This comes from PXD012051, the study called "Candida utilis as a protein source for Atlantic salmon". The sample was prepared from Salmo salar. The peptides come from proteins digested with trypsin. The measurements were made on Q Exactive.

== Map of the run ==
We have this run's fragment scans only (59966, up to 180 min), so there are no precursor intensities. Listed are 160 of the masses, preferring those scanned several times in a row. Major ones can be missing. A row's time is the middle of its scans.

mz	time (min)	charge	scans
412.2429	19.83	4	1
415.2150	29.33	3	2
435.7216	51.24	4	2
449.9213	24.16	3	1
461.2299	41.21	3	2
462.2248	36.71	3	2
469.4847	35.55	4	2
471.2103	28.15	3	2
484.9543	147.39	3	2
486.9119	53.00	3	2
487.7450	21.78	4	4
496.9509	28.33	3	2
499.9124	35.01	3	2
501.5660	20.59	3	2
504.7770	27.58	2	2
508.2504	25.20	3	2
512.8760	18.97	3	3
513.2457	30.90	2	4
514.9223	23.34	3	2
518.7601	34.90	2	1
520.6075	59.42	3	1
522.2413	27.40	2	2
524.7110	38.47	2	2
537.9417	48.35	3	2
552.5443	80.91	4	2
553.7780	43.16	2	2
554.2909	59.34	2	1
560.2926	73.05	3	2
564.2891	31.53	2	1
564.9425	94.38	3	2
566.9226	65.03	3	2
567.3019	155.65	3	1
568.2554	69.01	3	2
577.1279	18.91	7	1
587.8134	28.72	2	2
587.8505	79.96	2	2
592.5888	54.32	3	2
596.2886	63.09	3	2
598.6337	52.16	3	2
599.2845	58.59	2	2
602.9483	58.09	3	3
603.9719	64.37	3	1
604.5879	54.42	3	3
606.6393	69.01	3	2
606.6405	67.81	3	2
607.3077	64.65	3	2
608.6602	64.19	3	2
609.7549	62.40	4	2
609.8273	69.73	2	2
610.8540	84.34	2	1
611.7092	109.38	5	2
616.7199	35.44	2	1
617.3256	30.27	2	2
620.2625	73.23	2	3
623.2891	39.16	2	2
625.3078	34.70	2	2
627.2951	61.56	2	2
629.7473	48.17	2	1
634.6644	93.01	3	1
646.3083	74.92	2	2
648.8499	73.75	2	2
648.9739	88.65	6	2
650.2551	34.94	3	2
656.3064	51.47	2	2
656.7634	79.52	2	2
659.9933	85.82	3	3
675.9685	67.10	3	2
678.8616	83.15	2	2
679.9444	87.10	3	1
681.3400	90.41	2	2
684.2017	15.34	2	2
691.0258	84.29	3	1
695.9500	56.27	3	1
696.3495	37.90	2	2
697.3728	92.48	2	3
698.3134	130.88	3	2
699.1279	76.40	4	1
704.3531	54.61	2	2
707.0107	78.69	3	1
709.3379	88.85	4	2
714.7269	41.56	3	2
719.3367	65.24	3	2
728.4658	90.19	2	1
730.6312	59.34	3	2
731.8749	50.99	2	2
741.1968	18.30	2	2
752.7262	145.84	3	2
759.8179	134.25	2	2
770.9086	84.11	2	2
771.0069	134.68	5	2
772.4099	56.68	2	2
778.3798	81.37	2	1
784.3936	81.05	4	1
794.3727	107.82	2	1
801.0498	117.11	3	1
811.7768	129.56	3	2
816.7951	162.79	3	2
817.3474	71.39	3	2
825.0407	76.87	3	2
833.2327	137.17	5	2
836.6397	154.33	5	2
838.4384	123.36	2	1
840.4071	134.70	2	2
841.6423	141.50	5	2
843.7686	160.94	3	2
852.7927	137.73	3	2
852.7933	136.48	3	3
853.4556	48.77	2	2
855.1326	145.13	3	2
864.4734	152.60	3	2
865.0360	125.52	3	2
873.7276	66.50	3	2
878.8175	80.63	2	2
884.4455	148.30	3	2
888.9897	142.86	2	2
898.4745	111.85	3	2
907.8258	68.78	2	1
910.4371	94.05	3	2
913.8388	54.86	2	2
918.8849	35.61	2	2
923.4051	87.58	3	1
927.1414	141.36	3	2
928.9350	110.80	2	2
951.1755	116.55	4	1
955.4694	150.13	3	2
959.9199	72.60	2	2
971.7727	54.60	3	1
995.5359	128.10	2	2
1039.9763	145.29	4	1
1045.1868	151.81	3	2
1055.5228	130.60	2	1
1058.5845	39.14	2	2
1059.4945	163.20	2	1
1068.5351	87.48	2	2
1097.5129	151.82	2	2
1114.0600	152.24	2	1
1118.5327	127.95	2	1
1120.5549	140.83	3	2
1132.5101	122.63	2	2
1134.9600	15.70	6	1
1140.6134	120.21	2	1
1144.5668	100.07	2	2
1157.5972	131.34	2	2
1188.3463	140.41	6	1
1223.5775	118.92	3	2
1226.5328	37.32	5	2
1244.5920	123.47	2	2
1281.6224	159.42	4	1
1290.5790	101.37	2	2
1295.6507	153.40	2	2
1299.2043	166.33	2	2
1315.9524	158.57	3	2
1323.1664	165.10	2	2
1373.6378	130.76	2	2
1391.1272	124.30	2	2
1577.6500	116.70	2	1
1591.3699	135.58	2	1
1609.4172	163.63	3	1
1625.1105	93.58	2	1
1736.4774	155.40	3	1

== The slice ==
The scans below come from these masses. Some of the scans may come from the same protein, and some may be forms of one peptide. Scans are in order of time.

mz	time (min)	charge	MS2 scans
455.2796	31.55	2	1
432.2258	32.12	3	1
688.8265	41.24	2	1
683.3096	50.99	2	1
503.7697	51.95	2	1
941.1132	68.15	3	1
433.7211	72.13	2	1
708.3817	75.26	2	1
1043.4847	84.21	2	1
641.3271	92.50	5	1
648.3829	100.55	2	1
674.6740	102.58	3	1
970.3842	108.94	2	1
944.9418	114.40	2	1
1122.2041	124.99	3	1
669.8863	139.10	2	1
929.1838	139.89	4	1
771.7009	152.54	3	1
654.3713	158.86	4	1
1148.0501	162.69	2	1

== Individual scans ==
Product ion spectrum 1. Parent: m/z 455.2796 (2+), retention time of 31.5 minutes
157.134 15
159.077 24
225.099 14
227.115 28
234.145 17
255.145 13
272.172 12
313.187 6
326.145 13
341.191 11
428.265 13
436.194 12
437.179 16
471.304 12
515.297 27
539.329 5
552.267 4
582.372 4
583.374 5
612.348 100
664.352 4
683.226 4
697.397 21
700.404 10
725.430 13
Putative IDs:
1. LAIPKDPR | 0.98
From: Protein c-ets-1-B isoform X1 (LOC106581098, A0ABM3DLY5)
Identified fragments: 272.172 [y2], 515.297 [y4], 612.348 [y5], 725.430 [y6], 255.145 [y2-NH3], 157.134 [a2]

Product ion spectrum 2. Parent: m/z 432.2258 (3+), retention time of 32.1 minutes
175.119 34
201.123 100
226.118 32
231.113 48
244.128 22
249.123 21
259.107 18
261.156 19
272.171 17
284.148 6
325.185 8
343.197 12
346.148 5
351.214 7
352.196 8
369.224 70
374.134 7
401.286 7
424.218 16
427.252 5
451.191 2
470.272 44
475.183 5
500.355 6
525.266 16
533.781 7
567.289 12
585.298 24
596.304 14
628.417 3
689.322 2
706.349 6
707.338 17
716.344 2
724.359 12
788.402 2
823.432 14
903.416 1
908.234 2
Putative IDs:
1. DLDKVQATYNK | 0.99
From: Heme-binding protein 1 (HEBP2, B5XAZ1)
Identified fragments: 261.156 [y2], 424.218 [y3], 525.266 [y4], 596.304 [y5], 724.359 [y6], 823.432 [y7], 533.781 [y9^2], 244.128 [y2-NH3], 706.349 [y6-H2O], 707.338 [y6-NH3], 201.123 [a2], 343.197 [internal DKV]

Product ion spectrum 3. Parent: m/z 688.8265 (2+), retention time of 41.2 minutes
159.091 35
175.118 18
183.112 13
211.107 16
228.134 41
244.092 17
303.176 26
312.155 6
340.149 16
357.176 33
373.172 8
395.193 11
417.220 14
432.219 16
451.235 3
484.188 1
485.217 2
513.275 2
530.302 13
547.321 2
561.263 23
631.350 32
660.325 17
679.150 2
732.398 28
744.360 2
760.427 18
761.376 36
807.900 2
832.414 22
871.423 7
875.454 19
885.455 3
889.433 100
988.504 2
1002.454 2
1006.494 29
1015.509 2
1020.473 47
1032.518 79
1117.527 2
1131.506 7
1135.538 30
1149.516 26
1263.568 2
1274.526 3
Putative IDs:
1. LNEMGATVEEQR | 0.99
From: Heavy metal-binding protein HIP isoform X1 (LOC123743801, A0ABM3F4X4)
Identified fragments: 175.118 [y1], 303.176 [y2], 432.219 [y3], 561.263 [y4], 660.325 [y5], 761.376 [y6], 832.414 [y7], 889.433 [y8], 1020.473 [y9], 1149.516 [y10], 1263.568 [y11], 228.134 [b2], 357.176 [b3], 871.423 [y8-H2O], 1131.506 [y10-H2O], 211.107 [b2-NH3], 340.149 [b3-NH3], 244.092 [internal NE]

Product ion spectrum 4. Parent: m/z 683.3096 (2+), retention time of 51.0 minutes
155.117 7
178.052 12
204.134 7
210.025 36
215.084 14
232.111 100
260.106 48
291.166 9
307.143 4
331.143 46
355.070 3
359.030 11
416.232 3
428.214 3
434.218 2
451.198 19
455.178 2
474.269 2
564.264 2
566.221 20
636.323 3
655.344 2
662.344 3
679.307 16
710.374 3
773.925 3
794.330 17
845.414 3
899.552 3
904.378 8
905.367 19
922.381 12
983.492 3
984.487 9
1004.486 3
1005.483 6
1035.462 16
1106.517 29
Putative IDs:
1. C(cam)VAIQDIDC(cam)SGK | 0.99
From: Clusterin (CLUS, C0H9Y2)
Identified fragments: 204.134 [y2], 291.166 [y3], 451.198 [y4], 566.221 [y5], 679.307 [y6], 794.330 [y7], 922.381 [y8], 1035.462 [y9], 1106.517 [y10], 260.106 [b2], 331.143 [b3], 904.378 [y8-H2O], 905.367 [y8-NH3], 232.111 [a2], 428.214 [internal AIQD]

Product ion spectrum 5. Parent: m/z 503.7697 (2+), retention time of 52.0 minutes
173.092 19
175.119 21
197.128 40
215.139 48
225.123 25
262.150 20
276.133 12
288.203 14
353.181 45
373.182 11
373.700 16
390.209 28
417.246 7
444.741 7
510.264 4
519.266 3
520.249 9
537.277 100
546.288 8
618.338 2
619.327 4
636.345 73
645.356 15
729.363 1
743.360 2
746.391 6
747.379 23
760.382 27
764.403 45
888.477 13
Putative IDs:
1. ELQVFQSR | 0.99
From: Heavy metal-binding protein HIP isoform X1 (LOC123743801, A0ABM3F4X4)
Identified fragments: 175.119 [y1], 262.150 [y2], 390.209 [y3], 537.277 [y4], 636.345 [y5], 764.403 [y6], 373.182 [y3-NH3], 519.266 [y4-H2O], 520.249 [y4-NH3], 618.338 [y5-H2O], 746.391 [y6-H2O], 747.379 [y6-NH3], 373.700 [y6-H2O^2], 225.123 [b2-H2O], 353.181 [b3-H2O], 215.139 [a2], 276.133 [internal FQ]

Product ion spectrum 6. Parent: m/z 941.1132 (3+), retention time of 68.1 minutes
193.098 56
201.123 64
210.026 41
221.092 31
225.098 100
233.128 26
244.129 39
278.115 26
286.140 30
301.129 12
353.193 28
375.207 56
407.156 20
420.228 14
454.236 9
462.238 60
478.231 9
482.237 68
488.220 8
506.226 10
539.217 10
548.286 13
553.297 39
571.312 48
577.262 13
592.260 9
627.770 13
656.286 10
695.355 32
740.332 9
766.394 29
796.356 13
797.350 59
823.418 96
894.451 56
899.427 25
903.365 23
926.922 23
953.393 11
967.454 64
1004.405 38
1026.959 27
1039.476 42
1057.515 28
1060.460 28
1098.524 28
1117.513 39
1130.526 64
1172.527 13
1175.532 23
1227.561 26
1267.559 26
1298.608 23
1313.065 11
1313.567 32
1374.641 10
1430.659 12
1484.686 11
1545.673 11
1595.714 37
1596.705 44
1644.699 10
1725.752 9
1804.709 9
Putative IDs:
1. DLDKVQATYNKDYHYAVGYDSPMK | 0.99
From: Heme-binding protein 1 (HEBP2, B5XAZ1)
Identified fragments: 375.207 [y3], 462.238 [y4], 577.262 [y5], 740.332 [y6], 797.350 [y7], 967.454 [y9], 1130.526 [y10], 1267.559 [y11], 1430.659 [y12], 1545.673 [y13], 1175.532 [y20^2], 571.312 [b5], 1117.513 [y19-NH3^2], 454.236 [b4-H2O], 553.297 [b5-H2O], 1374.641 [b12-NH3], 201.123 [a2]

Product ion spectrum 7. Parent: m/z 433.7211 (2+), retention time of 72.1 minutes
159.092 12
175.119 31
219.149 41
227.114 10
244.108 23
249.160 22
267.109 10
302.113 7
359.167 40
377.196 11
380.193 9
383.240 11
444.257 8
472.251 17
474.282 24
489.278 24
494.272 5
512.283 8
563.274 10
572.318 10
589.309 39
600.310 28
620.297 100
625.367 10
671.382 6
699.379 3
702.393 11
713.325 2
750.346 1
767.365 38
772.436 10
Putative IDs:
1. VFGWMAR | 0.99
From: Protein LEG1 homolog (LOC106607754, A0A1S3S853)
Identified fragments: 175.119 [y1], 377.196 [y3], 563.274 [y4], 620.297 [y5], 767.365 [y6], 219.149 [a2], 244.108 [internal GW], 159.092 [Imm-W]

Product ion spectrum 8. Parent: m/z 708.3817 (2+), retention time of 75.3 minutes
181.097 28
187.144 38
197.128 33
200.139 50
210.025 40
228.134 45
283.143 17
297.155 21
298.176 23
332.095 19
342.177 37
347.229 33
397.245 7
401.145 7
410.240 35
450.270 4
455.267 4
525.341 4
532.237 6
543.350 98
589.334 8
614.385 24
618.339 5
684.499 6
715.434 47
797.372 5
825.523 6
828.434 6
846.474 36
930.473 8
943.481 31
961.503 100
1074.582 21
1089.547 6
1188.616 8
Putative IDs:
1. AGVNIDMTAPVTVK | 0.99
From: Heme-binding protein 1 (HEBP2, B5XAZ1)
Identified fragments: 347.229 [y3], 543.350 [y5], 614.385 [y6], 715.434 [y7], 846.474 [y8], 961.503 [y9], 1074.582 [y10], 228.134 [b3], 342.177 [b4], 525.341 [y5-H2O], 200.139 [a3], 197.128 [internal PV], 298.176 [internal PVT], 397.245 [internal PVTV]

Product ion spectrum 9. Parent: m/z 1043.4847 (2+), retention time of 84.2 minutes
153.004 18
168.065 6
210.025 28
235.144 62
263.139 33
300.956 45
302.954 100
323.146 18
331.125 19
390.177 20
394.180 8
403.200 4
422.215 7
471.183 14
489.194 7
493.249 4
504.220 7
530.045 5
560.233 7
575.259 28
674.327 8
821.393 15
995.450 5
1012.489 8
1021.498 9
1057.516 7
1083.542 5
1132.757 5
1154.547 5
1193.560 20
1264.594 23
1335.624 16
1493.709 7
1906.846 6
Putative IDs:
1. YVASGDSAAAGDSLFVANHAY | 0.90
From: Fructose-bisphosphate aldolase A (B5DGM7)
Identified fragments: 390.177 [y3], 504.220 [y4], 575.259 [y5], 674.327 [y6], 821.393 [y7], 1193.560 [y11], 1264.594 [y12], 1335.624 [y13], 1493.709 [y15], 263.139 [b2], 403.200 [b4-H2O], 235.144 [a2], 323.146 [internal ANH], 331.125 [internal ASGD], 394.180 [internal ANHA], 422.215 [internal VANH]

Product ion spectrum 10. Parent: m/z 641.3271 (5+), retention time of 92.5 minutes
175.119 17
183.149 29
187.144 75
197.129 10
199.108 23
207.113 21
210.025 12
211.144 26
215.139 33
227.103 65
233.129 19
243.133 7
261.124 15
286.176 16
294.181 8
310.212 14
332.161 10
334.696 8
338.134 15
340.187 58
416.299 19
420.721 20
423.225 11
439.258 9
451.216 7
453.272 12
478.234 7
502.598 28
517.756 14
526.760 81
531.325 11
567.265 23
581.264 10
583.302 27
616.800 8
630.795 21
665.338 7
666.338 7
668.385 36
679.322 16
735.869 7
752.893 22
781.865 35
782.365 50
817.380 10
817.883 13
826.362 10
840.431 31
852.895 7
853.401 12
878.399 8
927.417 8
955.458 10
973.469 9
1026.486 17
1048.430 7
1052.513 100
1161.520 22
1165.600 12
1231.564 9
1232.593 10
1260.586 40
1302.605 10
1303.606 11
Putative IDs:
1. YASIC(cam)QMHGIVPIVEPEILPDGDHDLKR | 0.99
From: Fructose-bisphosphate aldolase A (B5DGM7)
Identified fragments: 175.119 [y1], 416.299 [y3], 531.325 [y4], 668.385 [y5], 334.696 [y5^2], 840.431 [y7], 420.721 [y7^2], 955.458 [y8], 478.234 [y8^2], 1052.513 [y9], 526.760 [y9^2], 1165.600 [y10], 583.302 [y10^2], 752.893 [y13^2], 1048.430 [b9], 1161.520 [b10], 581.264 [b10^2], 1260.586 [b11], 630.795 [b11^2], 679.322 [b12^2], 735.869 [b13^2], 517.756 [y9-H2O^2], 207.113 [a2], 1232.593 [a11], 183.149 [internal PI-CO], 197.129 [internal VP], 199.108 [internal EP-CO], 211.144 [internal PI], 215.139 [internal EI-CO], 227.103 [internal EP], 243.133 [internal EI], 310.212 [internal IVP], 340.187 [internal PEI], 439.258 [internal PIVE], 453.272 [internal PEIL]

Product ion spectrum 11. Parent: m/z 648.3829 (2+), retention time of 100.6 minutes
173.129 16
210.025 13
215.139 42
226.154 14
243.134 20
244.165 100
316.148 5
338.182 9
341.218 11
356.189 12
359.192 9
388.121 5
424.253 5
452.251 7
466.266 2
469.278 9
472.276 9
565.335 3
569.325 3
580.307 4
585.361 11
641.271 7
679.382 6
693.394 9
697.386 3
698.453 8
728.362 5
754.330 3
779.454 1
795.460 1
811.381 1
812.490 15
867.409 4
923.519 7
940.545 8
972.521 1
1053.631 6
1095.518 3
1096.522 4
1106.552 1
Putative IDs:
1. ELLQNLILDPK | 0.99
From: Protein LEG1 homolog (LOC106607754, A0A1S3S853)
Identified fragments: 244.165 [y2], 359.192 [y3], 472.276 [y4], 585.361 [y5], 812.490 [y7], 940.545 [y8], 1053.631 [y9], 243.134 [b2], 226.154 [y2-H2O], 795.460 [y7-NH3], 923.519 [y8-NH3], 466.266 [b4-H2O], 580.307 [b5-H2O], 693.394 [b6-H2O], 215.139 [a2], 341.218 [internal NLI], 469.278 [internal LLQN]

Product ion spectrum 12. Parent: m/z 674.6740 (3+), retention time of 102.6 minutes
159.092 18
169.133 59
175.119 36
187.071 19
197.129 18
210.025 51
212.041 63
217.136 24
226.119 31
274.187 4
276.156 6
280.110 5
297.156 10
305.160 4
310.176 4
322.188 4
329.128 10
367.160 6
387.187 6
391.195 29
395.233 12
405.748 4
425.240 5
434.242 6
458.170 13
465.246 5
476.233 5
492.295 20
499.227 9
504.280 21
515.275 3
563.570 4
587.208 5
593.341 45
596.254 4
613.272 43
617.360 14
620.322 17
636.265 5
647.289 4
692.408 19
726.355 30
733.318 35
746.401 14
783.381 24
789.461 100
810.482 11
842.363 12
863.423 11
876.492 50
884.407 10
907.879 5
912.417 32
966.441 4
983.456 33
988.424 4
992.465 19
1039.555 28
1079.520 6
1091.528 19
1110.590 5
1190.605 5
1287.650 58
Putative IDs:
1. HVFN(deam)NIGEAYSPVTGIFR | 0.80
2. HVFNN(deam)IGEAYSPVTGIFR | 0.15
Too few site-determining ions to place the modification firmly.
From: Heavy metal-binding protein HIP isoform X1 (LOC123743801, A0ABM3F4X4)
Identified fragments (first sequence): 175.119 [y1], 322.188 [y2], 492.295 [y4], 593.341 [y5], 692.408 [y6], 789.461 [y7], 395.233 [y7^2], 876.492 [y8], 1039.555 [y9], 1110.590 [y10], 620.322 [y11^2], 499.227 [b4], 613.272 [b5], 726.355 [b6], 783.381 [b7], 912.417 [b8], 983.456 [b9], 305.160 [y2-NH3], 966.441 [b9-NH3], 169.133 [internal PV-CO], 187.071 [internal GE], 197.129 [internal PV]

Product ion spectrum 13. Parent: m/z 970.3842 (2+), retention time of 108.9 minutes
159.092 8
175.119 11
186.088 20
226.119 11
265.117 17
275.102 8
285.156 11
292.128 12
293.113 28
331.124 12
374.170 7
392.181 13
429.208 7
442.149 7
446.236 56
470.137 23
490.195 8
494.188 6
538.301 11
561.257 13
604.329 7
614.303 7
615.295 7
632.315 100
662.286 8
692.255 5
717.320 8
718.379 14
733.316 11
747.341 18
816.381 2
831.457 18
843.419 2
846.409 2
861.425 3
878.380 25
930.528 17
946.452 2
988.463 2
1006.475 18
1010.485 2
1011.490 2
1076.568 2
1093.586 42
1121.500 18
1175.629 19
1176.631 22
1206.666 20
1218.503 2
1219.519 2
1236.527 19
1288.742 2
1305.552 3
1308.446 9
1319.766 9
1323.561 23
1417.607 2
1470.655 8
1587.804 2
Putative IDs: unassigned

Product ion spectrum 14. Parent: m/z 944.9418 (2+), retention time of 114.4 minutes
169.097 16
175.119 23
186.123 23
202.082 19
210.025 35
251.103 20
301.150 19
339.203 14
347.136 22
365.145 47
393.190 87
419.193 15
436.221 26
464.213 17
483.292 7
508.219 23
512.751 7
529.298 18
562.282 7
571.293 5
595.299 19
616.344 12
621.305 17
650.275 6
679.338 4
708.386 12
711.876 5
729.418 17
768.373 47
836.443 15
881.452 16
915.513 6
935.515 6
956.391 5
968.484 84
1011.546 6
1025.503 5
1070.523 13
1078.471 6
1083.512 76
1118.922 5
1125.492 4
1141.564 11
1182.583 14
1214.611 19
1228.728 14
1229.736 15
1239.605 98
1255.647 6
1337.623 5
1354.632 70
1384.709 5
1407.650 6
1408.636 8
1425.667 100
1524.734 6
Putative IDs:
1. YSNVADGVDSIFIDSMR | 0.99
From: Clusterin (CLUS, C0H9Y2)
Identified fragments: 175.119 [y1], 393.190 [y3], 508.219 [y4], 621.305 [y5], 768.373 [y6], 881.452 [y7], 968.484 [y8], 1083.512 [y9], 1182.583 [y10], 1239.605 [y11], 1354.632 [y12], 1425.667 [y13], 1524.734 [y14], 251.103 [b2], 365.145 [b3], 464.213 [b4], 650.275 [b6], 1407.650 [y13-H2O], 1408.636 [y13-NH3], 347.136 [b3-H2O], 436.221 [a4], 202.082 [internal SN], 301.150 [internal SNV]

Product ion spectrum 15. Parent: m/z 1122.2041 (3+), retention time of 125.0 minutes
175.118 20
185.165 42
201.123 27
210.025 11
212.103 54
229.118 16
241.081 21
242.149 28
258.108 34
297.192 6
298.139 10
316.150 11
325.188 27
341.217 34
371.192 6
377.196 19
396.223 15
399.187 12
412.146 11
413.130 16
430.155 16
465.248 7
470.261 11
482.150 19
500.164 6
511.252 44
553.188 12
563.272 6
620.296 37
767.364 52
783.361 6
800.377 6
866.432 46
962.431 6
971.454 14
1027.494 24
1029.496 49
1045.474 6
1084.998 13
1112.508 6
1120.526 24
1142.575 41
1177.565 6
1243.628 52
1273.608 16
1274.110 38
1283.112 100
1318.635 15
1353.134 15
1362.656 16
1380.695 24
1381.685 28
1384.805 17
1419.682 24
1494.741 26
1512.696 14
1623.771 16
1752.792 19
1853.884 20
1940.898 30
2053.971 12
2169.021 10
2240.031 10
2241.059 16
Against scan 7, this peptide measures about 2498.16 Da heavier. The peaks in common include that scan's y1, y3, y4, y5 and y6.
Putative IDs:
1. VLQEGDSAPN(deam)IADLSTEENHTLYVFGWMAR | 0.85
From: Protein LEG1 homolog (LOC106607754, A0A1S3S853)
Identified fragments: 175.118 [y1], 377.196 [y3], 563.272 [y4], 620.296 [y5], 767.364 [y6], 866.432 [y7], 1029.496 [y8], 1142.575 [y9], 1243.628 [y10], 1380.695 [y11], 1494.741 [y12], 1623.771 [y13], 1752.792 [y14], 1853.884 [y15], 1940.898 [y16], 2053.971 [y17], 1027.494 [y17^2], 2169.021 [y18], 1084.998 [y18^2], 2240.031 [y19], 1120.526 [y19^2], 1283.112 [y22^2], 1318.635 [y23^2], 1512.696 [y27^2], 341.217 [b3], 470.261 [b4], 800.377 [b8], 1362.656 [y11-H2O], 962.431 [y16-NH3^2], 1274.110 [y22-H2O^2], 1353.134 [y24-H2O^2], 783.361 [b8-NH3], 185.165 [a2], 201.123 [internal LS], 229.118 [internal N(deam)I], 242.149 [internal LQ], 258.108 [internal QE], 298.139 [internal DLS-H2O], 316.150 [internal DLS], 371.192 [internal LQE], 430.155 [internal QEGD]

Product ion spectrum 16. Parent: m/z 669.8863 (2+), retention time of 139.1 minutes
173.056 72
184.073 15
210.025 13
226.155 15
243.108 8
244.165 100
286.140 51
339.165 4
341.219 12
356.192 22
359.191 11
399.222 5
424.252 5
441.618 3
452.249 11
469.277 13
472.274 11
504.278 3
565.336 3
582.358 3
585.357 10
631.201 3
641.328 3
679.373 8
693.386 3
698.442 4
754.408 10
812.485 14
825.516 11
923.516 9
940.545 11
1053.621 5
Relative to scan 11, the neutral mass is about 43.01 Da heavier. Recurring here: scan 11's y2, y3, y4, y5, y7, y8 and y9. Shifted by that mass: scan 11's b2 to 286.140.
Putative IDs:
1. (carb)-ELLQNLILDPK | 0.90
From: Protein LEG1 homolog (LOC106607754, A0A1S3S853)
Identified fragments: 244.165 [y2], 359.191 [y3], 472.274 [y4], 585.357 [y5], 698.442 [y6], 812.485 [y7], 940.545 [y8], 1053.621 [y9], 173.056 [b1], 286.140 [b2], 399.222 [b3], 641.328 [b5], 754.408 [b6], 226.155 [y2-H2O], 923.516 [y8-NH3], 243.108 [internal QN], 341.219 [internal NLI], 356.192 [internal LQN], 469.277 [internal LLQN]

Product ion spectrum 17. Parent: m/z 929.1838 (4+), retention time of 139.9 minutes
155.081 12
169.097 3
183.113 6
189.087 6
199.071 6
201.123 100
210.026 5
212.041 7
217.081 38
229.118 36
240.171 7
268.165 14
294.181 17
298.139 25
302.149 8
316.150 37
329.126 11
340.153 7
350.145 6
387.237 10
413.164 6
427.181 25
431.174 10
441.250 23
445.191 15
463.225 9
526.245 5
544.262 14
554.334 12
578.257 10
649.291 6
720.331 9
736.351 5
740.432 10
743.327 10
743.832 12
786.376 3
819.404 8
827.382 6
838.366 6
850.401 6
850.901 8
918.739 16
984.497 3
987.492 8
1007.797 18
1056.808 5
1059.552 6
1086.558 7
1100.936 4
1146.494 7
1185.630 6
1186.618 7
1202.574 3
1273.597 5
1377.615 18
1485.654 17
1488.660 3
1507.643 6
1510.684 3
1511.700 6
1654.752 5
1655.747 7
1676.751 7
Putative IDs:
1. N(deam)TVSIKSNSSATSGSAVGANGSYSSC(cam)PSC(cam)SISKSASSK | 0.45
From: Centrosome-associated protein CEP250 (LOC106600690, A0ABM3ELQ9), if the peptide is right
Identified fragments: 1485.654 [y14], 743.327 [y14^2], 1146.494 [y23^2], 217.081 [b2], 316.150 [b3], 1510.684 [b31^2], 199.071 [b2-H2O], 298.139 [b3-H2O], 189.087 [a2], 743.832 [y14^2 M+1]

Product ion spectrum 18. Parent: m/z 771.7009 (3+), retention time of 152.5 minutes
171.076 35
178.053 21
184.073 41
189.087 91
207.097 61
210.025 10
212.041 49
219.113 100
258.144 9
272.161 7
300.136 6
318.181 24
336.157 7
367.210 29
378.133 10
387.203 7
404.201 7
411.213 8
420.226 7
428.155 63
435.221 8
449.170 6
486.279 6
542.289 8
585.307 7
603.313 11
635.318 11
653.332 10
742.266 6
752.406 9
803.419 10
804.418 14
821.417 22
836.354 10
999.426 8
Putative IDs:
1. FAVSTFVSVLTEM(ox)ASSC(cam)TGLST via the M+2 peak | 0.60
From: Protein LEG1 homolog (LOC106607754, A0A1S3S853), if the peptide is right
Identified fragments: 207.097 [y2], 219.113 [b2], 318.181 [b3], 653.332 [b6], 189.087 [y2-H2O], 387.203 [b4-H2O], 635.318 [b6-H2O], 821.417 [b8-H2O], 258.144 [internal AVS], 272.161 [internal TGL], 336.157 [internal STF], 378.133 [internal TEM(ox)], 435.221 [internal VSTF], 449.170 [internal TEM(ox)A]

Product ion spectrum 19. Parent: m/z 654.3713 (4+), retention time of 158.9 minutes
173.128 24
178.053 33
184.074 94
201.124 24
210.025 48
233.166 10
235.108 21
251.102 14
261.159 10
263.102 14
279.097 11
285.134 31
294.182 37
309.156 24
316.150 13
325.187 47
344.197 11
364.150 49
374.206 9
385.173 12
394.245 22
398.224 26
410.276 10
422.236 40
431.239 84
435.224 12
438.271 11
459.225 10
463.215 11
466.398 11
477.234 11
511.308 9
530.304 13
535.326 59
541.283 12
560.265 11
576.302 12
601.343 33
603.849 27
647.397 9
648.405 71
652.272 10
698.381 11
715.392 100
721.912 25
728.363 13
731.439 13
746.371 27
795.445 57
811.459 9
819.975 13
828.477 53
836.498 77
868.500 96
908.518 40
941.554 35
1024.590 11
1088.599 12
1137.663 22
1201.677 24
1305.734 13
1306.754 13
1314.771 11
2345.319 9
Putative IDs: no confident match

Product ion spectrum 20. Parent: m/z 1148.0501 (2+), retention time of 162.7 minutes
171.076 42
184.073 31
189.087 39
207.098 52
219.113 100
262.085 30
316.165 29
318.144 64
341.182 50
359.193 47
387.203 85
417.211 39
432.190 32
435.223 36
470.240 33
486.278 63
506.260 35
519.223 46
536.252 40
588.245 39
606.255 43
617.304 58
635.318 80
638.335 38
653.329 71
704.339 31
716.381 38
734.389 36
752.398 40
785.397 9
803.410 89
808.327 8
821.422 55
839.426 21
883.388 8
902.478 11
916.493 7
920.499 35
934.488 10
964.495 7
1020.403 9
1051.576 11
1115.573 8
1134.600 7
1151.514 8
Putative IDs:
1. FAVSTFVSVLTEMASSC(cam)TGLST | 0.90
From: Protein LEG1 homolog (LOC106607754, A0A1S3S853)
Identified fragments: 207.098 [y2], 883.388 [y9], 219.113 [b2], 506.260 [b5], 653.329 [b6], 752.398 [b7], 839.426 [b8], 1051.576 [b10], 189.087 [y2-H2O], 359.193 [y4-H2O], 387.203 [b4-H2O], 635.318 [b6-H2O], 734.389 [b7-H2O], 821.422 [b8-H2O], 262.085 [internal C(cam)T], 432.190 [internal C(cam)TGL], 435.223 [internal VSTF]

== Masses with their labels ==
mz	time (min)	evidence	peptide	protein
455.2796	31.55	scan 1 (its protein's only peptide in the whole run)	LAIPKDPR	Protein c-ets-1-B isoform X1 (A0ABM3DLY5) (rests on one peptide)
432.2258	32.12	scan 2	DLDKVQATYNK	HEBP2
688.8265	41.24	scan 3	LNEMGATVEEQR	Heavy metal-binding protein HIP isoform X1 (A0ABM3F4X4)
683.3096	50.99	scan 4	C(cam)VAIQDIDC(cam)SGK	CLUS
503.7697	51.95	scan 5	ELQVFQSR	Heavy metal-binding protein HIP isoform X1 (A0ABM3F4X4)
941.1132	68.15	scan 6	DLDKVQATYNKDYHYAVGYDSPMK	HEBP2
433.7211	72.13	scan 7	VFGWMAR	Protein LEG1 homolog (A0A1S3S853)
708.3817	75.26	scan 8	AGVNIDMTAPVTVK	HEBP2
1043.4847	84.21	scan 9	YVASGDSAAAGDSLFVANHAY	Fructose-bisphosphate aldolase A (B5DGM7)
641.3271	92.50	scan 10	YASIC(cam)QMHGIVPIVEPEILPDGDHDLKR	Fructose-bisphosphate aldolase A (B5DGM7)
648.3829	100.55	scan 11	ELLQNLILDPK	Protein LEG1 homolog (A0A1S3S853)
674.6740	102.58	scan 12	HVFN(deam)NIGEAYSPVTGIFR (site uncertain)	Heavy metal-binding protein HIP isoform X1 (A0ABM3F4X4)
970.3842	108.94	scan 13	unlabelled	-
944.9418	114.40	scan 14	YSNVADGVDSIFIDSMR	CLUS
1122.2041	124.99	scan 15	VLQEGDSAPN(deam)IADLSTEENHTLYVFGWMAR	Protein LEG1 homolog (A0A1S3S853)
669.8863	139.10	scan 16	(carb)-ELLQNLILDPK	Protein LEG1 homolog (A0A1S3S853)
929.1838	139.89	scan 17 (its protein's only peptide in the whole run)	N(deam)TVSIKSNSSATSGSAVGANGSYSSC(cam)PSC(cam)SISKSASSK (only a guess)	Centrosome-associated protein CEP250 (A0ABM3ELQ9), if the peptide is right (rests on one peptide)
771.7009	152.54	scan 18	FAVSTFVSVLTEM(ox)ASSC(cam)TGLST via the M+2 peak (uncertain)	Protein LEG1 homolog (A0A1S3S853), if the peptide is right
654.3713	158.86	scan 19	unlabelled	-
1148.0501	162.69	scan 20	FAVSTFVSVLTEMASSC(cam)TGLST	Protein LEG1 homolog (A0A1S3S853)

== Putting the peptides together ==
- Scans 2, 6 and 8: 3 peptides of Heme-binding protein 1 (HEBP2, B5XAZ1). These scans cover residues 88-101 and 170-193 of its 215 residues.
- Scans 3, 5 and 12: 3 peptides of Heavy metal-binding protein HIP isoform X1 (LOC123743801, A0ABM3F4X4). These scans cover residues 17-24, 65-76 and 164-181 of its 268 residues.
- Scans 4 and 14: 2 peptides of Clusterin (CLUS, C0H9Y2). These scans cover residues 178-194 and 324-335 of its 468 residues.
- Scans 7, 11, 15, 16 and 20: 4 peptides of Protein LEG1 homolog (LOC106607754, A0A1S3S853). These scans cover residues 274-303 and 331-363 of its 363 residues. Scan 18 may belong here too.
- Scans 9 and 10: 2 peptides of Fructose-bisphosphate aldolase A (B5DGM7). These scans cover residues 174-201 and 343-363 of its 363 residues.